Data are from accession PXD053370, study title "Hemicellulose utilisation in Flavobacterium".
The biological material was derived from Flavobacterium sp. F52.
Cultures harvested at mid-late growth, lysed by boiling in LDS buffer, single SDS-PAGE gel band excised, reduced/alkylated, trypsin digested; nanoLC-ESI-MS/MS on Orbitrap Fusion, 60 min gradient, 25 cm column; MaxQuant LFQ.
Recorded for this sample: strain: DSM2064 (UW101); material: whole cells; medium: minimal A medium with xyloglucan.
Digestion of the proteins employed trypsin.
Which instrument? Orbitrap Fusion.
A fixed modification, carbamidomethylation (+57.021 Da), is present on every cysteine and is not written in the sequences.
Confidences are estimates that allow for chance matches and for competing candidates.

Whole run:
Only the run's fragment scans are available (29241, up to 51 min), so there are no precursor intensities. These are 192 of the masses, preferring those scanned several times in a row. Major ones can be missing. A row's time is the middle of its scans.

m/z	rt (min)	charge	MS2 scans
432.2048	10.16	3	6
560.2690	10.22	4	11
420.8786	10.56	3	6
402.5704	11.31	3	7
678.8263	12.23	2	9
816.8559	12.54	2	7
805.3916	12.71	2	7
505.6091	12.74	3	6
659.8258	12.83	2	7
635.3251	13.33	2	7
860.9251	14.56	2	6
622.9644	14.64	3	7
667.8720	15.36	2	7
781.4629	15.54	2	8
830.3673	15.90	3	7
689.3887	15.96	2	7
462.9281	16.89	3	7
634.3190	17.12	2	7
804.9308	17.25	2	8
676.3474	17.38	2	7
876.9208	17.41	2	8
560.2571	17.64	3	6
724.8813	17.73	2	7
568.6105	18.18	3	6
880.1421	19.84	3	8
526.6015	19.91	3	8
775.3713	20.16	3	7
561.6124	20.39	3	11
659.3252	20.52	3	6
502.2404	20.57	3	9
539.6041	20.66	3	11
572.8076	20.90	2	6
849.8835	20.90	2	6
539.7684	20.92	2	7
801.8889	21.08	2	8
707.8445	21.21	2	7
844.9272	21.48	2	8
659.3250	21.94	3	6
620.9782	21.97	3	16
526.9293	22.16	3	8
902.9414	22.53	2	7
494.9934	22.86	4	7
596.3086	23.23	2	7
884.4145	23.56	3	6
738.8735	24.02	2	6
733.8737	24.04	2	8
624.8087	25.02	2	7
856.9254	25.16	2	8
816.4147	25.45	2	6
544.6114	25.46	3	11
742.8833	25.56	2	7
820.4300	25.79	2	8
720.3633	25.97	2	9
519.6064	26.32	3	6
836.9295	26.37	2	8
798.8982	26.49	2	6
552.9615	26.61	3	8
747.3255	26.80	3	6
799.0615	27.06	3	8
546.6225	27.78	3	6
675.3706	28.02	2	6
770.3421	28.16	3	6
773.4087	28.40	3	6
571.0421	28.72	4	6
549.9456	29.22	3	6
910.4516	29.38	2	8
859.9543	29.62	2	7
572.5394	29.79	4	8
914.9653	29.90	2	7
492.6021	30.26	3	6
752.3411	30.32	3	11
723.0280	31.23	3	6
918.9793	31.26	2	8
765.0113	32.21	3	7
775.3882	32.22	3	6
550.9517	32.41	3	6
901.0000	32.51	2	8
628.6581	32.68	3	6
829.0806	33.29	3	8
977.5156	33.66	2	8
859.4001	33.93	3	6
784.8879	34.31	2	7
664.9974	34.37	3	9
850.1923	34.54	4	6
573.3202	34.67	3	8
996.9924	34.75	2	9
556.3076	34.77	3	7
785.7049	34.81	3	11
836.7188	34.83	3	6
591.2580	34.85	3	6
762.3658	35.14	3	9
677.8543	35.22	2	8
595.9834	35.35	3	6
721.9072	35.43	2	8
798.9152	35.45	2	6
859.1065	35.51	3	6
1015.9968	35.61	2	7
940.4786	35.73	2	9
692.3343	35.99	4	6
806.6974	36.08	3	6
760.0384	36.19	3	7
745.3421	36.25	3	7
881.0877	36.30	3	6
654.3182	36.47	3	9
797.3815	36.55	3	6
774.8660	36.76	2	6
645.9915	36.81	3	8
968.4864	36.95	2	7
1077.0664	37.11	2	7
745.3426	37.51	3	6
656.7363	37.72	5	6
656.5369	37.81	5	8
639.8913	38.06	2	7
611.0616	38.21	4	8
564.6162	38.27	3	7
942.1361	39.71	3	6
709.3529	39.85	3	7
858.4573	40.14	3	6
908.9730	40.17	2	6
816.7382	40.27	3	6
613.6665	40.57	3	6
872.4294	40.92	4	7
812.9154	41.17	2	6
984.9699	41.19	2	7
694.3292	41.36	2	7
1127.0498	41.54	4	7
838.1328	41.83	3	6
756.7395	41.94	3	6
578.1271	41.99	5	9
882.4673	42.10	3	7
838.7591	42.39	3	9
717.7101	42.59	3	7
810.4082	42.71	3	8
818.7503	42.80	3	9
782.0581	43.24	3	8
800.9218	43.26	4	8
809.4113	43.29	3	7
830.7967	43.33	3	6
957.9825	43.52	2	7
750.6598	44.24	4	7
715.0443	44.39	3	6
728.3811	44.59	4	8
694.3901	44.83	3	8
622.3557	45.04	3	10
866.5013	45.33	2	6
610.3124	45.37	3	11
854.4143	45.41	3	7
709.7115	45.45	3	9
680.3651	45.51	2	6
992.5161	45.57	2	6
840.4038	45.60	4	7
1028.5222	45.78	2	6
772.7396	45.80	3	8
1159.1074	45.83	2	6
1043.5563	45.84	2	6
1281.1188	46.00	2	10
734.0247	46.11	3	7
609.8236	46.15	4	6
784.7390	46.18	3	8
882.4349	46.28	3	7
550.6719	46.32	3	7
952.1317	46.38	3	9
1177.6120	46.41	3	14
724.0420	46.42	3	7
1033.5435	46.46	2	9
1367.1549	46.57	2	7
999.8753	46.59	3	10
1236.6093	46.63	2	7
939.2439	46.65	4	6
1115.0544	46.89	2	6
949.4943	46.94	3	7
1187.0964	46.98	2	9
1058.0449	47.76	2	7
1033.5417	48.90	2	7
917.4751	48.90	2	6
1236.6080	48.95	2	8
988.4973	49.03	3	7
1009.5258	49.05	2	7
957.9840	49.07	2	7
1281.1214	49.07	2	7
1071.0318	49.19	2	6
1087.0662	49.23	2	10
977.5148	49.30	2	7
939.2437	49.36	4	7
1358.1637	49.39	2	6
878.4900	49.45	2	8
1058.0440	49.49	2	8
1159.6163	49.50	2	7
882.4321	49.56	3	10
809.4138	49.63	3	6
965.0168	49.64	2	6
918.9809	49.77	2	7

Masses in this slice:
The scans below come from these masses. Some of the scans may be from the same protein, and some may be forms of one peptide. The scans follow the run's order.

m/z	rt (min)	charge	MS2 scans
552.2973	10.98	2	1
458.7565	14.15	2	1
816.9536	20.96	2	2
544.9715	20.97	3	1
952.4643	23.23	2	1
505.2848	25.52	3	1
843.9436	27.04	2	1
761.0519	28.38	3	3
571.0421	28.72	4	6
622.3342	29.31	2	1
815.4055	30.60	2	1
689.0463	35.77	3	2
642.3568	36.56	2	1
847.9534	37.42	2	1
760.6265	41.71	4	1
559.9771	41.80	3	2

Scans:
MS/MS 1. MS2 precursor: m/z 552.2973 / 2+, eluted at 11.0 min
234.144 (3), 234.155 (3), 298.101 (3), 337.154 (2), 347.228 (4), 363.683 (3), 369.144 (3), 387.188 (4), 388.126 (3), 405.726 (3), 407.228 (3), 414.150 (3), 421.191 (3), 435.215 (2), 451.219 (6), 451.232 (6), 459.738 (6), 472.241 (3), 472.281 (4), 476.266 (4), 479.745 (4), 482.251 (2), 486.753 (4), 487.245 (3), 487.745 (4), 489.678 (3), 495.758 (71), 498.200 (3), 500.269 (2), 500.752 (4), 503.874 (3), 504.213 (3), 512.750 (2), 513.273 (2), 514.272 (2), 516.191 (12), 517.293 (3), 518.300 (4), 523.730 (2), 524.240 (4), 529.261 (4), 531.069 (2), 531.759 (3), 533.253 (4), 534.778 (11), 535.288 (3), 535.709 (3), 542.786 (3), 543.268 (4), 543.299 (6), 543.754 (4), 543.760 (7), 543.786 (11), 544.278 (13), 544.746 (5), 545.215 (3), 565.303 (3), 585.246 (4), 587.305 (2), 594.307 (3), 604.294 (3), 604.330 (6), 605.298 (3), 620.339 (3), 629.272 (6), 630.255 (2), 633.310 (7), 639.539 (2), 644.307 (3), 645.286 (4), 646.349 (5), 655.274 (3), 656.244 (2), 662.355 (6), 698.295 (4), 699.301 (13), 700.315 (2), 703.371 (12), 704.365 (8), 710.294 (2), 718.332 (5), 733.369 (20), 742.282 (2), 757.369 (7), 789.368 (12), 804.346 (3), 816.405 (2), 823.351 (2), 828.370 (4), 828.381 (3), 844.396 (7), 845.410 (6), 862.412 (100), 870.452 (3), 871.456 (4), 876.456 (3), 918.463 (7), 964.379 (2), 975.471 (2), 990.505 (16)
Peak annotations: y2 +SK 234.14; y3 +I 347.23; y4 +E 476.27; y5 +Q 604.33; y6 +E 733.37; y7 +E 862.41; y8 +K 990.51; y8++ 495.76; b4 500.27; b6 +QE 757.37; b7 +I 870.45; y5-NH3 587.31; y7-H2O 844.40; y8-H2O++ 486.75; y8-NH3++ 487.25; prec-NH3++ 543.79; int. KEE 387.19; int. EEQE 516.19; b7 iso1 871.46
Interpretation: IKEEQEISK
Confidence: very high

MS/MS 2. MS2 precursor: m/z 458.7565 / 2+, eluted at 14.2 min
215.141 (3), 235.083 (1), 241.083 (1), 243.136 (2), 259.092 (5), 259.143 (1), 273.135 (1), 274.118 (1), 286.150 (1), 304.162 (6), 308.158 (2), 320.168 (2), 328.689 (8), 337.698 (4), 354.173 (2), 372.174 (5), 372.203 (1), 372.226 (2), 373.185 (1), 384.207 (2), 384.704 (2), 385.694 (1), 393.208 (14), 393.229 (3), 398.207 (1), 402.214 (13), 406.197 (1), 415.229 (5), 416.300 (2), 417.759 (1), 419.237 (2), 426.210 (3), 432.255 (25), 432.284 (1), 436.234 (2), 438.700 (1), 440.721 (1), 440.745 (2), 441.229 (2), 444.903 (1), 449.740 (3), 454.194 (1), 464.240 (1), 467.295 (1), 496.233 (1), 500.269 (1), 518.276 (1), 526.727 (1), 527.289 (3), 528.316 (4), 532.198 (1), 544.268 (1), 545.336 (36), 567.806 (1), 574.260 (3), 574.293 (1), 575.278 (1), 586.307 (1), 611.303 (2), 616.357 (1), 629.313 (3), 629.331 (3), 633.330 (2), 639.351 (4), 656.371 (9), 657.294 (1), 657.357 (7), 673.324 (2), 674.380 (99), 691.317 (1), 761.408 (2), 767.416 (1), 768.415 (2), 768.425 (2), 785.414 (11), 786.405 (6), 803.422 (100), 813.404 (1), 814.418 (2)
Peak annotations: y3 +REK 432.26; y4 +I 545.34; y5 +E 674.38; y5++ 337.70; y6 +E 803.42; y6++ 402.21; b2 +IE 243.14; b3 +E 372.17; y3-NH3 415.23; y4-NH3 528.32; y5-H2O 656.37; y5-NH3 657.36; y5-H2O++ 328.69; y6-H2O 785.41; y6-NH3 786.41; y6-H2O++ 393.21; a2 215.14; int. EE 259.09; int. RE 286.15
Interpretation: IEEIREK
Confidence: moderate

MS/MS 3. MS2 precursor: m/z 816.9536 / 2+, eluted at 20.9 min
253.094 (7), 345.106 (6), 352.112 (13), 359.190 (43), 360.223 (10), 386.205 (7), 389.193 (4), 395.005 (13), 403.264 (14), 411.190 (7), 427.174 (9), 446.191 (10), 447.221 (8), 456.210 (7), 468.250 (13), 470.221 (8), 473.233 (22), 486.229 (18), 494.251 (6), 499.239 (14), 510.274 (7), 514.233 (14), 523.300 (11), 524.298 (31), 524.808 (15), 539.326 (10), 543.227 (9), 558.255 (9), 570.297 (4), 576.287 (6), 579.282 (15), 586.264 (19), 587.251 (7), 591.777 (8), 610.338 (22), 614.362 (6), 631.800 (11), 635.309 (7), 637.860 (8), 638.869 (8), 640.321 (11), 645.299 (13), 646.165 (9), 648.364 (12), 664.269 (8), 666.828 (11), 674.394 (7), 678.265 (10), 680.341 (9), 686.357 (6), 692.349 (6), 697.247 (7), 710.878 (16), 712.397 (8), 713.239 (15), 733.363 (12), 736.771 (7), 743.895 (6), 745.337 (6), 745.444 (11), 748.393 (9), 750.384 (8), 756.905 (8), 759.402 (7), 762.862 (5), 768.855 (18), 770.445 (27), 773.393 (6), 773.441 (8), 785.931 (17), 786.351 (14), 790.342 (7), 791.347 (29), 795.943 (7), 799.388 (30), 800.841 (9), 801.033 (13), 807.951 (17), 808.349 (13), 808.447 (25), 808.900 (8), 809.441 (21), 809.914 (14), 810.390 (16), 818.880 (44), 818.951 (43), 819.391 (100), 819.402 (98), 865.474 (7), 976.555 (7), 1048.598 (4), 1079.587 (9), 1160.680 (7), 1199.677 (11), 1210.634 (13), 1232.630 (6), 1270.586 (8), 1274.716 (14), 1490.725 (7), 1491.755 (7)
Peak annotations: y3 +PDK 359.19; y4 +N 473.23; y7 +IAI 770.45; y12++ 710.88; b6 750.38; b8 +II 976.56; b9++ +A 524.30; b10 +I 1160.68; b11 +N 1274.72; b11++ 637.86; b13++ +PD 743.90; y4-NH3 456.21; y6-NH3 640.32; b6-NH3 733.36; prec-H2O++ 807.95; prec-NH3++ 808.45
Interpretation: VIRDHEIIAINPDK
Confidence: very high

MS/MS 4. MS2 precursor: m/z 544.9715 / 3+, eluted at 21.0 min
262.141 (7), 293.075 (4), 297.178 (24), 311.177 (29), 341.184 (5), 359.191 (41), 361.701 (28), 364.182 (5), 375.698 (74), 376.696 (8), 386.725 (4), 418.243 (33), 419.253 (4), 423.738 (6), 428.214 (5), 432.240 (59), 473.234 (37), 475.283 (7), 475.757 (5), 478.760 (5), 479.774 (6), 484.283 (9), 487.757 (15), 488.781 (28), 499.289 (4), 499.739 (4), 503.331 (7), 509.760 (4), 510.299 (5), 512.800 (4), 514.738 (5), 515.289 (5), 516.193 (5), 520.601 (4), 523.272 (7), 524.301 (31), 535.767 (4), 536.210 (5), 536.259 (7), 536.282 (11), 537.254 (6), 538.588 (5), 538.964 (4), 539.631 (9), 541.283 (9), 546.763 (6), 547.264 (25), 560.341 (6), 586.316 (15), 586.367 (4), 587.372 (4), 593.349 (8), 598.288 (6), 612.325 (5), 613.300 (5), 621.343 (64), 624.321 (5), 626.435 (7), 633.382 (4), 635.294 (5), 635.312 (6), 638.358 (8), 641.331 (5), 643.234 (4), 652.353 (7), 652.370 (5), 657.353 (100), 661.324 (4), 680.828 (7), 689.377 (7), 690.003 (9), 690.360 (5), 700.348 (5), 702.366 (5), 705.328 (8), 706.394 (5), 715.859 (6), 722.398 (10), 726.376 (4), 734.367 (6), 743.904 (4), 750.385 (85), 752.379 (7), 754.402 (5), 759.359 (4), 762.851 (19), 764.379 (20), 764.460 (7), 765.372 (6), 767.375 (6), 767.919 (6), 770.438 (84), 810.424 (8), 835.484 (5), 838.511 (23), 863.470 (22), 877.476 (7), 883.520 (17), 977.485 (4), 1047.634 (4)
Same neutral mass as scan 3, in a different charge state and at about the same time. Shared peaks include that scan's b6, b9++, b13++, y3, y4 and y7.
Peak annotations: y2 +DK 262.14; y3 +P 359.19; y4 +N 473.23; y5 +I 586.32; y6 +A 657.35; y7 +I 770.44; y8 +I 883.52; b4 484.28; b5 +H 621.34; b5++ 311.18; b6 +E 750.39; b6++ 375.70; b7 +I 863.47; b7++ 432.24; b8++ +I 488.78; b9++ +A 524.30; b13++ 743.90; y3-H2O 341.18; y11-NH3++ 624.32; y12-NH3++ 702.37; b8-H2O++ 479.77; b9-H2O++ 515.29; a5 593.35; prec-H2O+++ 538.96
Interpretation: VIRDHEIIAINPDK
Confidence: very high

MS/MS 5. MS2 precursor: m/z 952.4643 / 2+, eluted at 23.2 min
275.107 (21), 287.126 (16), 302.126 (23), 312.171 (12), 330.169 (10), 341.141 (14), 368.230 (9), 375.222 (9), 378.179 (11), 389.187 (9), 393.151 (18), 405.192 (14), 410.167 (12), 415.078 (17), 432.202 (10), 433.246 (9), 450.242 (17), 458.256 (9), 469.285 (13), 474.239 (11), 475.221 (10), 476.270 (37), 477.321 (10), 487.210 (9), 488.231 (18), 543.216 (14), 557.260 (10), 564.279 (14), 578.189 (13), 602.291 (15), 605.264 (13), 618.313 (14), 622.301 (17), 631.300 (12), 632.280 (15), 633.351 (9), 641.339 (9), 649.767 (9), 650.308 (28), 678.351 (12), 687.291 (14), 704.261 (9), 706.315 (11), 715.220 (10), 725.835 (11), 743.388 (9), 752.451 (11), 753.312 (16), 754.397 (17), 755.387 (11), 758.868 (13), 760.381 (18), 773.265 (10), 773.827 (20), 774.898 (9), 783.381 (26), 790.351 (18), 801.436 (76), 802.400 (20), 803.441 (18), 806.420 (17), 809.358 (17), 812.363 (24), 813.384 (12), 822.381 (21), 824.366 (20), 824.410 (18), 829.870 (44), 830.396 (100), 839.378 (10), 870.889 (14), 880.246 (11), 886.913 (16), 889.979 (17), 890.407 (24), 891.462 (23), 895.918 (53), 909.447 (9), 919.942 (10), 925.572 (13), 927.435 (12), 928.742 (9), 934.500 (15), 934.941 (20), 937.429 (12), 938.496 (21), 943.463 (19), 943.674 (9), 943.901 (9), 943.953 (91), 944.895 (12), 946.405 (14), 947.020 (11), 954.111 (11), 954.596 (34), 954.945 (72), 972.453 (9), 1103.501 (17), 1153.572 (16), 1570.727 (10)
Peak annotations: y3 +EVK 375.22; y4 +T 476.27; y7 +PVE 801.44; y8 +H 938.50; y10 +TN 1153.57; y15++ 830.40; y16++ +M 895.92; b4 389.19; b6 +NF 650.31; b10 1103.50; b15++ 829.87; y4-H2O 458.26; y16-H2O++ 886.91; b6-H2O 632.28; b13-NH3++ 706.32; b16-NH3++ 870.89; a6 622.30; prec-H2O++ 943.46; prec-NH3++ 943.95
Interpretation: IMGSNFTTNHPVETEVK
Confidence: very high

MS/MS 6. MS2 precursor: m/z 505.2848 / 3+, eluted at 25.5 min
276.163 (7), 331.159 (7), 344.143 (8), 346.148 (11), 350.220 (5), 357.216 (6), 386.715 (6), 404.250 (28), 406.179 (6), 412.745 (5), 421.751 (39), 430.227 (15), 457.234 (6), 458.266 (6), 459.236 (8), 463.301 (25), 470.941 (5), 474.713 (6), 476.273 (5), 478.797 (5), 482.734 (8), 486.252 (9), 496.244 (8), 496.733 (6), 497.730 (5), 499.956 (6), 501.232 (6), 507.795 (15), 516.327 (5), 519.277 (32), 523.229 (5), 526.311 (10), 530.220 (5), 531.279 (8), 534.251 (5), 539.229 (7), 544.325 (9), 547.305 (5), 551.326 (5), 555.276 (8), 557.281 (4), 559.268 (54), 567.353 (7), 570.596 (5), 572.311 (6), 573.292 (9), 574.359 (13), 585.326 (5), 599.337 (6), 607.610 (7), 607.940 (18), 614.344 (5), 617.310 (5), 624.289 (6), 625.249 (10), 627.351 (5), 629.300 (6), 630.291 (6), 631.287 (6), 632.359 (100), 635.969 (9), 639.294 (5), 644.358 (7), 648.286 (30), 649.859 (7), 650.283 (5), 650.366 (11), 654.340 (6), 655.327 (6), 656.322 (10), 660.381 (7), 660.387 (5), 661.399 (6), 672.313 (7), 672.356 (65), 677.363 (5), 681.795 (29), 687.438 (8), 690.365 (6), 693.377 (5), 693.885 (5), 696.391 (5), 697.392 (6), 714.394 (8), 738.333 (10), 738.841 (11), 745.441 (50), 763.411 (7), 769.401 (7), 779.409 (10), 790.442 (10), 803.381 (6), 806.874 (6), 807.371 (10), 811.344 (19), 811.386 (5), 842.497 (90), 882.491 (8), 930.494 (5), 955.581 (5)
Peak annotations: y3 +KEK 404.25; y4 +D 519.28; y5 +L 632.36; y6 +L 745.44; y7 +P 842.50; y7++ 421.75; y8 +L 955.58; y11++ +DVE 649.86; y12+++ +K 476.27; b3 +SKD 331.16; b4 +V 430.23; b5 +E 559.27; b6 +L 672.36; b7 +P 769.40; b8 +L 882.49; y5-H2O 614.34; y7-H2O++ 412.75; b6-H2O 654.34; b6-NH3 655.33; a5 531.28; a6 644.36; int. DVE 344.14; int. LDKE 486.25; int. PLLDKE 696.39
Interpretation: SKDVELPLLDKEK
Confidence: very high

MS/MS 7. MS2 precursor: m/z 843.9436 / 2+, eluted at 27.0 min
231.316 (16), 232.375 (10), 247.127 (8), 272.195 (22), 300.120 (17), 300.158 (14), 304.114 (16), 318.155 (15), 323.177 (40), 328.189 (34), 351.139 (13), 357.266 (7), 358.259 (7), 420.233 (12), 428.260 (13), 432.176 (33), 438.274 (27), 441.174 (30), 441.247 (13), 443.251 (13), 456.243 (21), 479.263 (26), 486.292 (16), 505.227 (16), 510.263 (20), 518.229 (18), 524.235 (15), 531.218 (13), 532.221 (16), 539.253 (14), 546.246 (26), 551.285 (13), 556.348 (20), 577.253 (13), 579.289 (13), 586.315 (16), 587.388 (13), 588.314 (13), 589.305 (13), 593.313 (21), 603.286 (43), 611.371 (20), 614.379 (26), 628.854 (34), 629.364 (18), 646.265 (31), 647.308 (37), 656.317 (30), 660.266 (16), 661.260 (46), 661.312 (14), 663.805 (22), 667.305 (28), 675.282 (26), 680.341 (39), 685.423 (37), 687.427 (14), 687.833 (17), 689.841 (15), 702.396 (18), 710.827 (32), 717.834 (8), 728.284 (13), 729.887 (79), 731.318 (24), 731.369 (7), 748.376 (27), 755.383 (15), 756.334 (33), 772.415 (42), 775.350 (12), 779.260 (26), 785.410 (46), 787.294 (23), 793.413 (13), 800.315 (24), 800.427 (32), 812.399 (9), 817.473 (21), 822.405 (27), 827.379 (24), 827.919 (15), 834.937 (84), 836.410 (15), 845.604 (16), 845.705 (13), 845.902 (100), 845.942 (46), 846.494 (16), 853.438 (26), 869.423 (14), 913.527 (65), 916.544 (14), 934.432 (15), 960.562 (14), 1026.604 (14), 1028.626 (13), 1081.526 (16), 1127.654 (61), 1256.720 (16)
Peak annotations: y4 486.29; y5 +K 614.38; y6 +A 685.42; y8 +LD 913.53; y9 +I 1026.60; y10 +T 1127.65; y11 +E 1256.72; y11++ 628.85; y13++ +SD 729.89; b6 661.26; b7-H2O 756.33; b8-H2O 869.42; prec-H2O++ 834.94
Interpretation: EVSDETILDAKEPLK
Confidence: very high

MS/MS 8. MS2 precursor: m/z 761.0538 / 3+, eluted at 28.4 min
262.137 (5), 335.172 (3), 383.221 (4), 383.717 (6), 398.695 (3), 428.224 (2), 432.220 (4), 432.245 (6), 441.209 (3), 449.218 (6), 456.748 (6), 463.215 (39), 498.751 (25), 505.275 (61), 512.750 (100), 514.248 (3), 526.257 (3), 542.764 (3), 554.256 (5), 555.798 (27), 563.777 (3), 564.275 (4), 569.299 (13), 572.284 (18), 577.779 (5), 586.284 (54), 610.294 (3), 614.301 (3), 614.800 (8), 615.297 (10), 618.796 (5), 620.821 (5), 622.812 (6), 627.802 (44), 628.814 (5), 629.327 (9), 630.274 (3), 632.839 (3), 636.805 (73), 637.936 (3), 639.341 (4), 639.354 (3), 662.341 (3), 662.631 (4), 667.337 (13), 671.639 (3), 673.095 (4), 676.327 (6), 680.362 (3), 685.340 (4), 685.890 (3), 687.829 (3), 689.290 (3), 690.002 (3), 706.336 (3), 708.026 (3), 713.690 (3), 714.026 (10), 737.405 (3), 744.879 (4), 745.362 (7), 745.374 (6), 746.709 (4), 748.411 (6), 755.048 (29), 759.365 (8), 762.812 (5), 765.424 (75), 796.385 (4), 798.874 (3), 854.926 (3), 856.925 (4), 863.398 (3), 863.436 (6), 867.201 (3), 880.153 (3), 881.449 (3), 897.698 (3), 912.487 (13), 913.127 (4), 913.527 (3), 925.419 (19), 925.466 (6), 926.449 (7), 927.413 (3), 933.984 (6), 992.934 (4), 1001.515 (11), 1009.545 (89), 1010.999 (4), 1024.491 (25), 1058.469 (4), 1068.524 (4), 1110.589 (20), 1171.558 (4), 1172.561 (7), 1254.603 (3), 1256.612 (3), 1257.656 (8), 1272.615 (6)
Peak annotations: y2 +DK 262.14; y4 +GL 432.25; y5 +H 569.30; y7 +PV 765.42; y7++ 383.22; y8 +F 912.49; y8++ 456.75; y9 +P 1009.55; y9++ 505.28; y10 +T 1110.59; y10++ 555.80; y11 +F 1257.66; y11++ 629.33; y17++ 1001.52; y18+++ +H 713.69; b5 554.26; b6 +I 667.34; b7 +E 796.39; b7++ 398.70; b8 +E 925.42; b8++ 463.22; b9 +V 1024.49; b9++ 512.75; b10 +F 1171.56; b10++ 586.28; b11 +T 1272.62; b11++ 636.81; b12++ +P 685.34; b15++ +FPV 856.93; b16++ +H 925.47; y11-NH3++ 620.82; b11-H2O 1254.60; b11-H2O++ 627.80; b12-H2O++ 676.33; a5 526.26; a6 639.34; prec-H2O+++ 755.05
Interpretation: AAHHHIEEVFTPFPVHGLDK
Confidence: very high

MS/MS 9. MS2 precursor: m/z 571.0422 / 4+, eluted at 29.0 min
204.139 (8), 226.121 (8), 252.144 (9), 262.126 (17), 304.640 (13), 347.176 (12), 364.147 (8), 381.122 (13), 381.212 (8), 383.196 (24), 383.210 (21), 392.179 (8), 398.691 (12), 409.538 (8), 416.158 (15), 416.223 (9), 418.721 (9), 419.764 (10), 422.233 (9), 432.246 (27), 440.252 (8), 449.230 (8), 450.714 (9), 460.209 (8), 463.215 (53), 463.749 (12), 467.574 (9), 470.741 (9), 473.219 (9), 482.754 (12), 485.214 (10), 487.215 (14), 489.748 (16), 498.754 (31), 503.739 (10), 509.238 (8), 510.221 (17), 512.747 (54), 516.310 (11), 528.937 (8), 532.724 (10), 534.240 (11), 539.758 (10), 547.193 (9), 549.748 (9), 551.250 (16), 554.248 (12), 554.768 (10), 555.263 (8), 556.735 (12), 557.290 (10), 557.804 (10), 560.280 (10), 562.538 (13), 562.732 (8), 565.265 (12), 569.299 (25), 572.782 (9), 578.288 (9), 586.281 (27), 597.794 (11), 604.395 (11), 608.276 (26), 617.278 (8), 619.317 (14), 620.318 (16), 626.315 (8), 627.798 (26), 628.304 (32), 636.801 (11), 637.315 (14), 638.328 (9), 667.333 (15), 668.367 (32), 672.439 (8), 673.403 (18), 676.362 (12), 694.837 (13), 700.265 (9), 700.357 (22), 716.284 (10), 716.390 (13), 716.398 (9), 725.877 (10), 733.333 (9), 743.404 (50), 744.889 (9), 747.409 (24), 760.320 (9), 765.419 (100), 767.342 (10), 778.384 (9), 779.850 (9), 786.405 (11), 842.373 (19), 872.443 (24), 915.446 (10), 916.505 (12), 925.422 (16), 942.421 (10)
Same neutral mass as scan 8, at another charge. Shared peaks include that scan's b8++, b9++, b10++, b11++, y4, y5, y7 and y7++.
Peak annotations: y4 432.25; y5 +H 569.30; y6 +V 668.37; y7 +P 765.42; y7++ 383.21; y13++ 743.40; b5 554.25; b6 +I 667.33; b7++ +E 398.69; b8 +E 925.42; b8++ 463.22; b9++ +V 512.75; b10++ +F 586.28; b11++ +T 636.80; y7-H2O 747.41; y11-H2O++ 620.32; b3-H2O 262.13; b7-H2O 778.38; b9-H2O++ 503.74; b11-H2O++ 627.80; a3 252.14; int. PVHGLD 619.32; b11-H2O++ iso1 628.30
Interpretation: AAHHHIEEVFTPFPVHGLDK
Confidence: very high

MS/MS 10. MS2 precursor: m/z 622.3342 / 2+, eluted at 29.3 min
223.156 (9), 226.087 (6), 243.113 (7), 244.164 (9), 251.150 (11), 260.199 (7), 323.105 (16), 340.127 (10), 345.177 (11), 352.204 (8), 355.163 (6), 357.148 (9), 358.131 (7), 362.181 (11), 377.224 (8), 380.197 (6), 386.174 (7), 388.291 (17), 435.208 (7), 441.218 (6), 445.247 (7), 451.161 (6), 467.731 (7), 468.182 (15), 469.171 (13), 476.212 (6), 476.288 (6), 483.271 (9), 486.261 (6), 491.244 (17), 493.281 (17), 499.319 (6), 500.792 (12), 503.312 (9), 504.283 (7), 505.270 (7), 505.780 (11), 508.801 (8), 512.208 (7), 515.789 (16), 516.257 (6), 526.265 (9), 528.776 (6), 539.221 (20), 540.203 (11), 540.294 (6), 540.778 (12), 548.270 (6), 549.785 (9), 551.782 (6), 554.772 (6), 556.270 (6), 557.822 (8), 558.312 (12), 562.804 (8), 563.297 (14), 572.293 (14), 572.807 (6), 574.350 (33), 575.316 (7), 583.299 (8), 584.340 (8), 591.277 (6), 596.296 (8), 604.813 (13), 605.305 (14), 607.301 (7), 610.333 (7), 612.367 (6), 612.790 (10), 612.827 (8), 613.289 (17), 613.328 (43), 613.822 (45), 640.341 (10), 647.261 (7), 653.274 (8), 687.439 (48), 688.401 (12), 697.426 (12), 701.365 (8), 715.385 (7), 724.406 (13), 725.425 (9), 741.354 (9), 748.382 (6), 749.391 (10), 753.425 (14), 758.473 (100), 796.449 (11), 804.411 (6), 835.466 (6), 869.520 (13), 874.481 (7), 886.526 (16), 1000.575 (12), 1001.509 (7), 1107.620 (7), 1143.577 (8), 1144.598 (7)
Peak annotations: y4 491.24; b2 +HL 251.15; b3 +E 380.20; b4 +L 493.28; b5 +F 640.34; b6 +L 753.43; b6++ 377.22; y3-NH3 345.18; b3-H2O 362.18; b9-NH3++ 540.78; a2 223.16; a3 352.20; prec-H2O++ 613.33; prec-NH3++ 613.82
Interpretation: HLELFLEQSK
Confidence: very high
Probable second peptide in the scan: KEFVALFPDATATGDKR/3 at m/z 622.66, with b4 504.28; b5 575.32; b6 688.40; b7 835.47

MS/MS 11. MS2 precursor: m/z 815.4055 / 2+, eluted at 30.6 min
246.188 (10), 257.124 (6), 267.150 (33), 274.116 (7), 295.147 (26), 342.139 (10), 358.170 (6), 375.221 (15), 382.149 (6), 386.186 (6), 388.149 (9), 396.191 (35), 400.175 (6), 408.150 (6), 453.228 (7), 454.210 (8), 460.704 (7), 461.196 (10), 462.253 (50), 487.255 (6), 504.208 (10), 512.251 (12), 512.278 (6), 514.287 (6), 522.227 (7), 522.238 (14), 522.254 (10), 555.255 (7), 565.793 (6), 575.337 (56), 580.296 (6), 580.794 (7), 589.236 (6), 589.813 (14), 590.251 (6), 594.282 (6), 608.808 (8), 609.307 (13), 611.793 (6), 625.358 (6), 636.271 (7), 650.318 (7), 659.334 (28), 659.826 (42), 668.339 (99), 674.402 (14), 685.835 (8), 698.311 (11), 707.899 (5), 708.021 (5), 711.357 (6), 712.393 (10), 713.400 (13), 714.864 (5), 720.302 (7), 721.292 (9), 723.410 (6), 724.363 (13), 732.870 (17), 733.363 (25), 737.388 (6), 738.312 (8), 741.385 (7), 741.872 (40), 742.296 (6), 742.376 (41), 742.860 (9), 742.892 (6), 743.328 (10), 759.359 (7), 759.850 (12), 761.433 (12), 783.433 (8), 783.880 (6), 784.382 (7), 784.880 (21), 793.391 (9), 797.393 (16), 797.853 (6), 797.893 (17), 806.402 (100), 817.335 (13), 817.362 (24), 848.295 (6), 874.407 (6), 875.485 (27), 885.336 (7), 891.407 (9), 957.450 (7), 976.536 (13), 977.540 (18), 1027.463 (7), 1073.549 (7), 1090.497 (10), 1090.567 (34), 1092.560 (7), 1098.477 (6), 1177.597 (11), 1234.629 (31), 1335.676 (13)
Peak annotations: y3 +EVK 375.22; y4 +S 462.25; y5 +I 575.34; y6 +V 674.40; y7 +S 761.43; y8 +N 875.49; y9 +T 976.54; y10 +N 1090.57; y11 +S 1177.60; y12 +G 1234.63; y13 +T 1335.68; y13++ 668.34; y14++ +F 741.87; b2 +FF 295.15; b3 +T 396.19; y10-NH3 1073.55; y11-H2O++ 580.30; y11-NH3++ 580.79; y12-H2O++ 608.81; y12-NH3++ 609.31; y13-H2O++ 659.33; y13-NH3++ 659.83; y14-H2O++ 732.87; y14-NH3++ 733.36; b5-H2O 522.24; b6-H2O 636.27; b7-NH3 738.31; a2 267.15; prec-H2O++ 806.40; y14++ iso1 742.38
Interpretation: FFTGSNTNSVISEVK
Confidence: very high

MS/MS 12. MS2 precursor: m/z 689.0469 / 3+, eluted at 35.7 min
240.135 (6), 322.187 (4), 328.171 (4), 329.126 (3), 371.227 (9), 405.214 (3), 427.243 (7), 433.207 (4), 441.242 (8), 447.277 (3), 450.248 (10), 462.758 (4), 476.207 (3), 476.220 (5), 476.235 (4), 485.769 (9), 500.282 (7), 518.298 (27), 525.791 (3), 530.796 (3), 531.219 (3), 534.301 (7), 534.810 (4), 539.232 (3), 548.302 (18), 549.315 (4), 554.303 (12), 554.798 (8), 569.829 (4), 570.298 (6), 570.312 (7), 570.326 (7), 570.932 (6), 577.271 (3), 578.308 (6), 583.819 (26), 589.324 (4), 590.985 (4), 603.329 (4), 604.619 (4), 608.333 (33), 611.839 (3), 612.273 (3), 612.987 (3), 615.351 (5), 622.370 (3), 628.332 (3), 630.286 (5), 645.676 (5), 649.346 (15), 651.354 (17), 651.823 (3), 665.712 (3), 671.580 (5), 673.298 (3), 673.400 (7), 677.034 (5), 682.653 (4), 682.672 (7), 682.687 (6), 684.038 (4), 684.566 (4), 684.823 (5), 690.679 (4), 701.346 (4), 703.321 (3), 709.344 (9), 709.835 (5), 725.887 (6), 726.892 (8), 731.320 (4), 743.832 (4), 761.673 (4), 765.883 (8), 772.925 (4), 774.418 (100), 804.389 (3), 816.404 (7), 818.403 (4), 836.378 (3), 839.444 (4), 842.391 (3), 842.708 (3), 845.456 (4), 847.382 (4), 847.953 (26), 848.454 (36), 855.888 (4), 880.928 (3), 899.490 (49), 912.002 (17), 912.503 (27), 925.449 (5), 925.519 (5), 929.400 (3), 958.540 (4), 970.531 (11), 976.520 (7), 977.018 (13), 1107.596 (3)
Peak annotations: y6 673.40; y8 +PE 899.49; y8++ 450.25; y9 +A 970.53; y9++ 485.77; y10 +H 1107.60; y10++ 554.30; y13++ +MVL 725.89; y14++ +P 774.42; y15++ +F 847.95; y16++ +K 912.00; y16+++ 608.33; y17++ +E 976.52; y17+++ 651.35; b3 +IEK 371.23; b4 +F 518.30; b5 +P 615.35; b7 +MV 845.46; b8 +L 958.54; b9++ +H 548.30; b10++ +A 583.82; y8-H2O++ 441.24; y15-NH3++ 839.44; b4-H2O 500.28; int. LHA 322.19; int. EKF 405.21; int. PMVLH 578.31; int. PMVLHA 649.35; y15++ iso1 848.45; y16++ iso1 912.50; y17++ iso1 977.02
Interpretation: IEKFPMVLHAPENIGLTR
Confidence: very high

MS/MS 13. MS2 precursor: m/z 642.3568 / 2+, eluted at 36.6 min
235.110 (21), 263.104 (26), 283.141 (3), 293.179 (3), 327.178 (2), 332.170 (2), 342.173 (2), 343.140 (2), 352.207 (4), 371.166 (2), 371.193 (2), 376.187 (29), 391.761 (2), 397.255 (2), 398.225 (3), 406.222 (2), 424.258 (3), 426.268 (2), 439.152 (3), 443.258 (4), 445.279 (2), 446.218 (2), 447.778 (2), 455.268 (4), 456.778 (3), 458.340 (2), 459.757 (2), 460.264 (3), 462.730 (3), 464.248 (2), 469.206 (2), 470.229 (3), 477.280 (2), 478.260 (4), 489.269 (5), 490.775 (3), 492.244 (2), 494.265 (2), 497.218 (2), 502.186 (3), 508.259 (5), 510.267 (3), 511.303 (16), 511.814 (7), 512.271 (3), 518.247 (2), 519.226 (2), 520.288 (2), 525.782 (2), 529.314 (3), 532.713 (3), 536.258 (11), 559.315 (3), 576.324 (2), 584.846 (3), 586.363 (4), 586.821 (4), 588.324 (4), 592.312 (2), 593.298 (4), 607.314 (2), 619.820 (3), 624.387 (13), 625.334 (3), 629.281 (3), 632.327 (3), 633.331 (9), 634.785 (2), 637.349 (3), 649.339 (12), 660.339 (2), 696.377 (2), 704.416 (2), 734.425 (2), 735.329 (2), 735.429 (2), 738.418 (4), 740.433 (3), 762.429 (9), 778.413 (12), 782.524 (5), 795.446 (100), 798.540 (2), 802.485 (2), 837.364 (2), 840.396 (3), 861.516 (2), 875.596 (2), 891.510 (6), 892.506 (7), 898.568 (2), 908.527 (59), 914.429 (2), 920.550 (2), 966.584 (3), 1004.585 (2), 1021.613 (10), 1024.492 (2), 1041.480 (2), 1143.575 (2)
Peak annotations: y3 +HIK 397.26; y4 +N 511.30; y5 +L 624.39; y6 +N 738.42; y7 +G 795.45; y7++ 398.23; y8 +L 908.53; y9 +L 1021.61; y10++ +F 584.85; b2 +DF 263.10; b3 +L 376.19; b4 +L 489.27; b6 +GN 660.34; y4-NH3 494.27; y7-NH3 778.41; y8-NH3 891.51; y9-NH3 1004.59; y10-NH3++ 576.32; a2 235.11; y8-NH3 iso1 892.51
Interpretation: DFLLGNLNHIK
Confidence: very high

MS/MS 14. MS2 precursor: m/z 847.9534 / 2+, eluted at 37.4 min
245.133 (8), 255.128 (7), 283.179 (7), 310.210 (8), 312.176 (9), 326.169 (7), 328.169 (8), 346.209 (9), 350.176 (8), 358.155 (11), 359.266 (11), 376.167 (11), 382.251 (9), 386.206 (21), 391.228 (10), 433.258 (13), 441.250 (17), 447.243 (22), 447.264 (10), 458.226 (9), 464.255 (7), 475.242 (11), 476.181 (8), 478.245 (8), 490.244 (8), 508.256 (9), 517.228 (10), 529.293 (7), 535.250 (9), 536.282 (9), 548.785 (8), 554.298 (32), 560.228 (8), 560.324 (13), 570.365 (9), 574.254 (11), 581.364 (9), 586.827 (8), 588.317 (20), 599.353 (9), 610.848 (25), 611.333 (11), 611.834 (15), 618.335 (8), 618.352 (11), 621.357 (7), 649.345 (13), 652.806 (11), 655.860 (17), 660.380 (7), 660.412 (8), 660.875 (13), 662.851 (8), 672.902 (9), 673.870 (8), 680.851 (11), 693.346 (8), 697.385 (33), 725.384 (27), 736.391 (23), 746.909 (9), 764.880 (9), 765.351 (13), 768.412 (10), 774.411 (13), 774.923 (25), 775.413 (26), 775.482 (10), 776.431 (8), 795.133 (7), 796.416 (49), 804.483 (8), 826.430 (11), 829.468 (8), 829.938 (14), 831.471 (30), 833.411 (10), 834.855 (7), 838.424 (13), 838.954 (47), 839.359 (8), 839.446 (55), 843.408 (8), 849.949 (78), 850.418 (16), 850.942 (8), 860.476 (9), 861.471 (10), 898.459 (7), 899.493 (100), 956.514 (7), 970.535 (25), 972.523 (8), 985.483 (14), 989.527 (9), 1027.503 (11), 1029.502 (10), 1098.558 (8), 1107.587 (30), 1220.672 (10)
Against scan 12, the neutral mass is about 370.23 Da lighter. The peaks in common include scan 12's y8, y9, y10, y10++ and y14++. Shifted by that mass: scan 12's b7 to 475.24 (b4 here), b8 to 588.32 (b5 here).
Peak annotations: y8 899.49; y9 +A 970.54; y10 +H 1107.59; y10++ 554.30; y11 +L 1220.67; y11++ 610.85; y12++ +V 660.38; y14++ +PM 774.41; b2 +FP 245.13; b3 +M 376.17; b4 +V 475.24; b5 +L 588.32; b6 +H 725.38; b7 +A 796.42; b8++ +P 447.24; y8-H2O++ 441.25; b3-H2O 358.16; a5 560.32; a6 697.39; prec-H2O++ 838.95; prec-NH3++ 839.45; int. PMV 328.17; int. PMVLHA 649.35
Interpretation: FPMVLHAPENIGLTR
Confidence: very high

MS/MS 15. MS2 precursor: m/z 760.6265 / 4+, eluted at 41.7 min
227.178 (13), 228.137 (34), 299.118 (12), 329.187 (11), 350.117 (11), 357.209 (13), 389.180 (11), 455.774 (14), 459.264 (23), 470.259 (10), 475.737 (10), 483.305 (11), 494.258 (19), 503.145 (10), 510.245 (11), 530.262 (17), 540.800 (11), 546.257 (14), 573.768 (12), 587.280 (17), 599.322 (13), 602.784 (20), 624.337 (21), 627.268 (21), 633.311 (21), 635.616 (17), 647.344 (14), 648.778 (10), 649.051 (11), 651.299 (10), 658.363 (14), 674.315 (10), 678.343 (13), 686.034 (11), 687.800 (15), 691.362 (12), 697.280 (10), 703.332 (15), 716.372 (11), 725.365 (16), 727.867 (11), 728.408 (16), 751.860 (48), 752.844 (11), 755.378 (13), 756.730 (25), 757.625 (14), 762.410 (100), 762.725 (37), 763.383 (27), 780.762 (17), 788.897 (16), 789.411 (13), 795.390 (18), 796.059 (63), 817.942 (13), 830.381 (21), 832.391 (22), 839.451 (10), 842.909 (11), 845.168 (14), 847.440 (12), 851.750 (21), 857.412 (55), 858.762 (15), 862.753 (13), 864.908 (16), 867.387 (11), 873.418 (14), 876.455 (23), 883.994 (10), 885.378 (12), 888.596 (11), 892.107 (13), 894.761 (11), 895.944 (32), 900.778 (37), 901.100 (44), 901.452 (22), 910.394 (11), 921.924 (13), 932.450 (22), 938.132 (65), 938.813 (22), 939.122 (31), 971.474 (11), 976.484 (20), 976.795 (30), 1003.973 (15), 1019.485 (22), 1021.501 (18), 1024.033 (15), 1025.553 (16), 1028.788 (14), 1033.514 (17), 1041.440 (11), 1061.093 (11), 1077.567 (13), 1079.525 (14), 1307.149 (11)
Peak annotations: y7 795.39; y8 +H 932.45; y9 +S 1019.49; y9++ 510.25; y11++ +NA 602.78; y14++ +ILF 789.41; y22+++ 857.41; y24+++ +LE 938.13; b2 +IN 228.14; b4 +LE 470.26
Interpretation: INLEWTEINHPDILFNASHFSDGTLR
Confidence: high

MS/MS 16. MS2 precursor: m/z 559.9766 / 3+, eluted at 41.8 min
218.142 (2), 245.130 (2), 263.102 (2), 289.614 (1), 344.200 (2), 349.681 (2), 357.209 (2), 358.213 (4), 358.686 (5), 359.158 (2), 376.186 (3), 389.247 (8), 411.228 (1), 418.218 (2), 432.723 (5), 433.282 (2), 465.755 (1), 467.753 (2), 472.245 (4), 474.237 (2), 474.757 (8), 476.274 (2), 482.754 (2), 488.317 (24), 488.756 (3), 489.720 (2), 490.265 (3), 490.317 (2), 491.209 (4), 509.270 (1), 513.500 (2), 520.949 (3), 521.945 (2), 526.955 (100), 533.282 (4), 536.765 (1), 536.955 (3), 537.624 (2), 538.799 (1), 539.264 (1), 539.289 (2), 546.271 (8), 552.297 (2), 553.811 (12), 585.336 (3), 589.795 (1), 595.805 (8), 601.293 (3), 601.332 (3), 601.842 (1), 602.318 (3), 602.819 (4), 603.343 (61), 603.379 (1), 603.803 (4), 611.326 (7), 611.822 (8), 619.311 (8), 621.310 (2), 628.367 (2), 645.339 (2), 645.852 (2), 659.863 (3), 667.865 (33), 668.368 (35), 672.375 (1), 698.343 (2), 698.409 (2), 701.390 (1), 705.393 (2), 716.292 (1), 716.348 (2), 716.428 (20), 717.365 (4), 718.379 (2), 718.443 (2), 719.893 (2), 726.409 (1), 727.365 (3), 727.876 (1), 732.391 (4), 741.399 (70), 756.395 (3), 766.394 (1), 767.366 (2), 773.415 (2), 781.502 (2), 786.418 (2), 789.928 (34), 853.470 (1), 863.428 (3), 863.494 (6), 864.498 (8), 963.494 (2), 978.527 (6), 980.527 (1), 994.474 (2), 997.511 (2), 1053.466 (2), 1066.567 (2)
Peak annotations: y3 +TIR 389.25; y4 +V 488.32; y5 +D 603.34; y6 +L 716.43; y7 +F 863.49; y8 +D 978.53; y9++ +K 553.81; y10++ +D 611.33; y11++ +L 667.87; y12++ +F 741.40; y13++ +P 789.93; y13+++ 526.96; b3 +VPF 344.20; b10++ 595.81; b11++ +V 645.34; y5-H2O 585.34; y6-H2O 698.41; y10-H2O++ 602.32; y10-NH3++ 602.82; y12-H2O++ 732.39; int. DF 263.10; int. LDK 357.21; int. PFL 358.21; int. FLD 376.19; int. DFLD 491.21; int. PFLDK 601.33; y10++ iso1 611.82; y11++ iso1 668.37
Interpretation: VPFLDKDFLDVTIR
Confidence: very high

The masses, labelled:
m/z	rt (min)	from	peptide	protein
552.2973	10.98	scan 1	IKEEQEISK	-
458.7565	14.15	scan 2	IEEIREK (uncertain)	-
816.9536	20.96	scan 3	VIRDHEIIAINPDK	-
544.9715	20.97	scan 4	VIRDHEIIAINPDK	-
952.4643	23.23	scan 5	IMGSNFTTNHPVETEVK	-
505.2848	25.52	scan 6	SKDVELPLLDKEK	Gliding-associated putative ABC transporter substrate-binding component GldG (A0ABY0LZ48)
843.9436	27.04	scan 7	EVSDETILDAKEPLK	-
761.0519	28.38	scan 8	AAHHHIEEVFTPFPVHGLDK	Quinol:cytochrome c oxidoreductase membrane protein (A0AAC9CXU3)
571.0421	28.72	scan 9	AAHHHIEEVFTPFPVHGLDK	Quinol:cytochrome c oxidoreductase membrane protein (A0AAC9CXU3)
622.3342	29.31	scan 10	HLELFLEQSK	-
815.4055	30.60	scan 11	FFTGSNTNSVISEVK	-
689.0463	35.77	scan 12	IEKFPMVLHAPENIGLTR	kup
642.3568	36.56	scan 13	DFLLGNLNHIK	ppsA
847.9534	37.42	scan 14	FPMVLHAPENIGLTR	kup
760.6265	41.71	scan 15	INLEWTEINHPDILFNASHFSDGTLR	-
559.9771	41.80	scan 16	VPFLDKDFLDVTIR	-

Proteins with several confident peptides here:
- Scans 12 and 14: 2 peptides of Probable potassium transport system protein Kup (kup, A0A444W5D2, Flavobacterium anhuiense). These scans cover residues 637-654 of its 657 residues.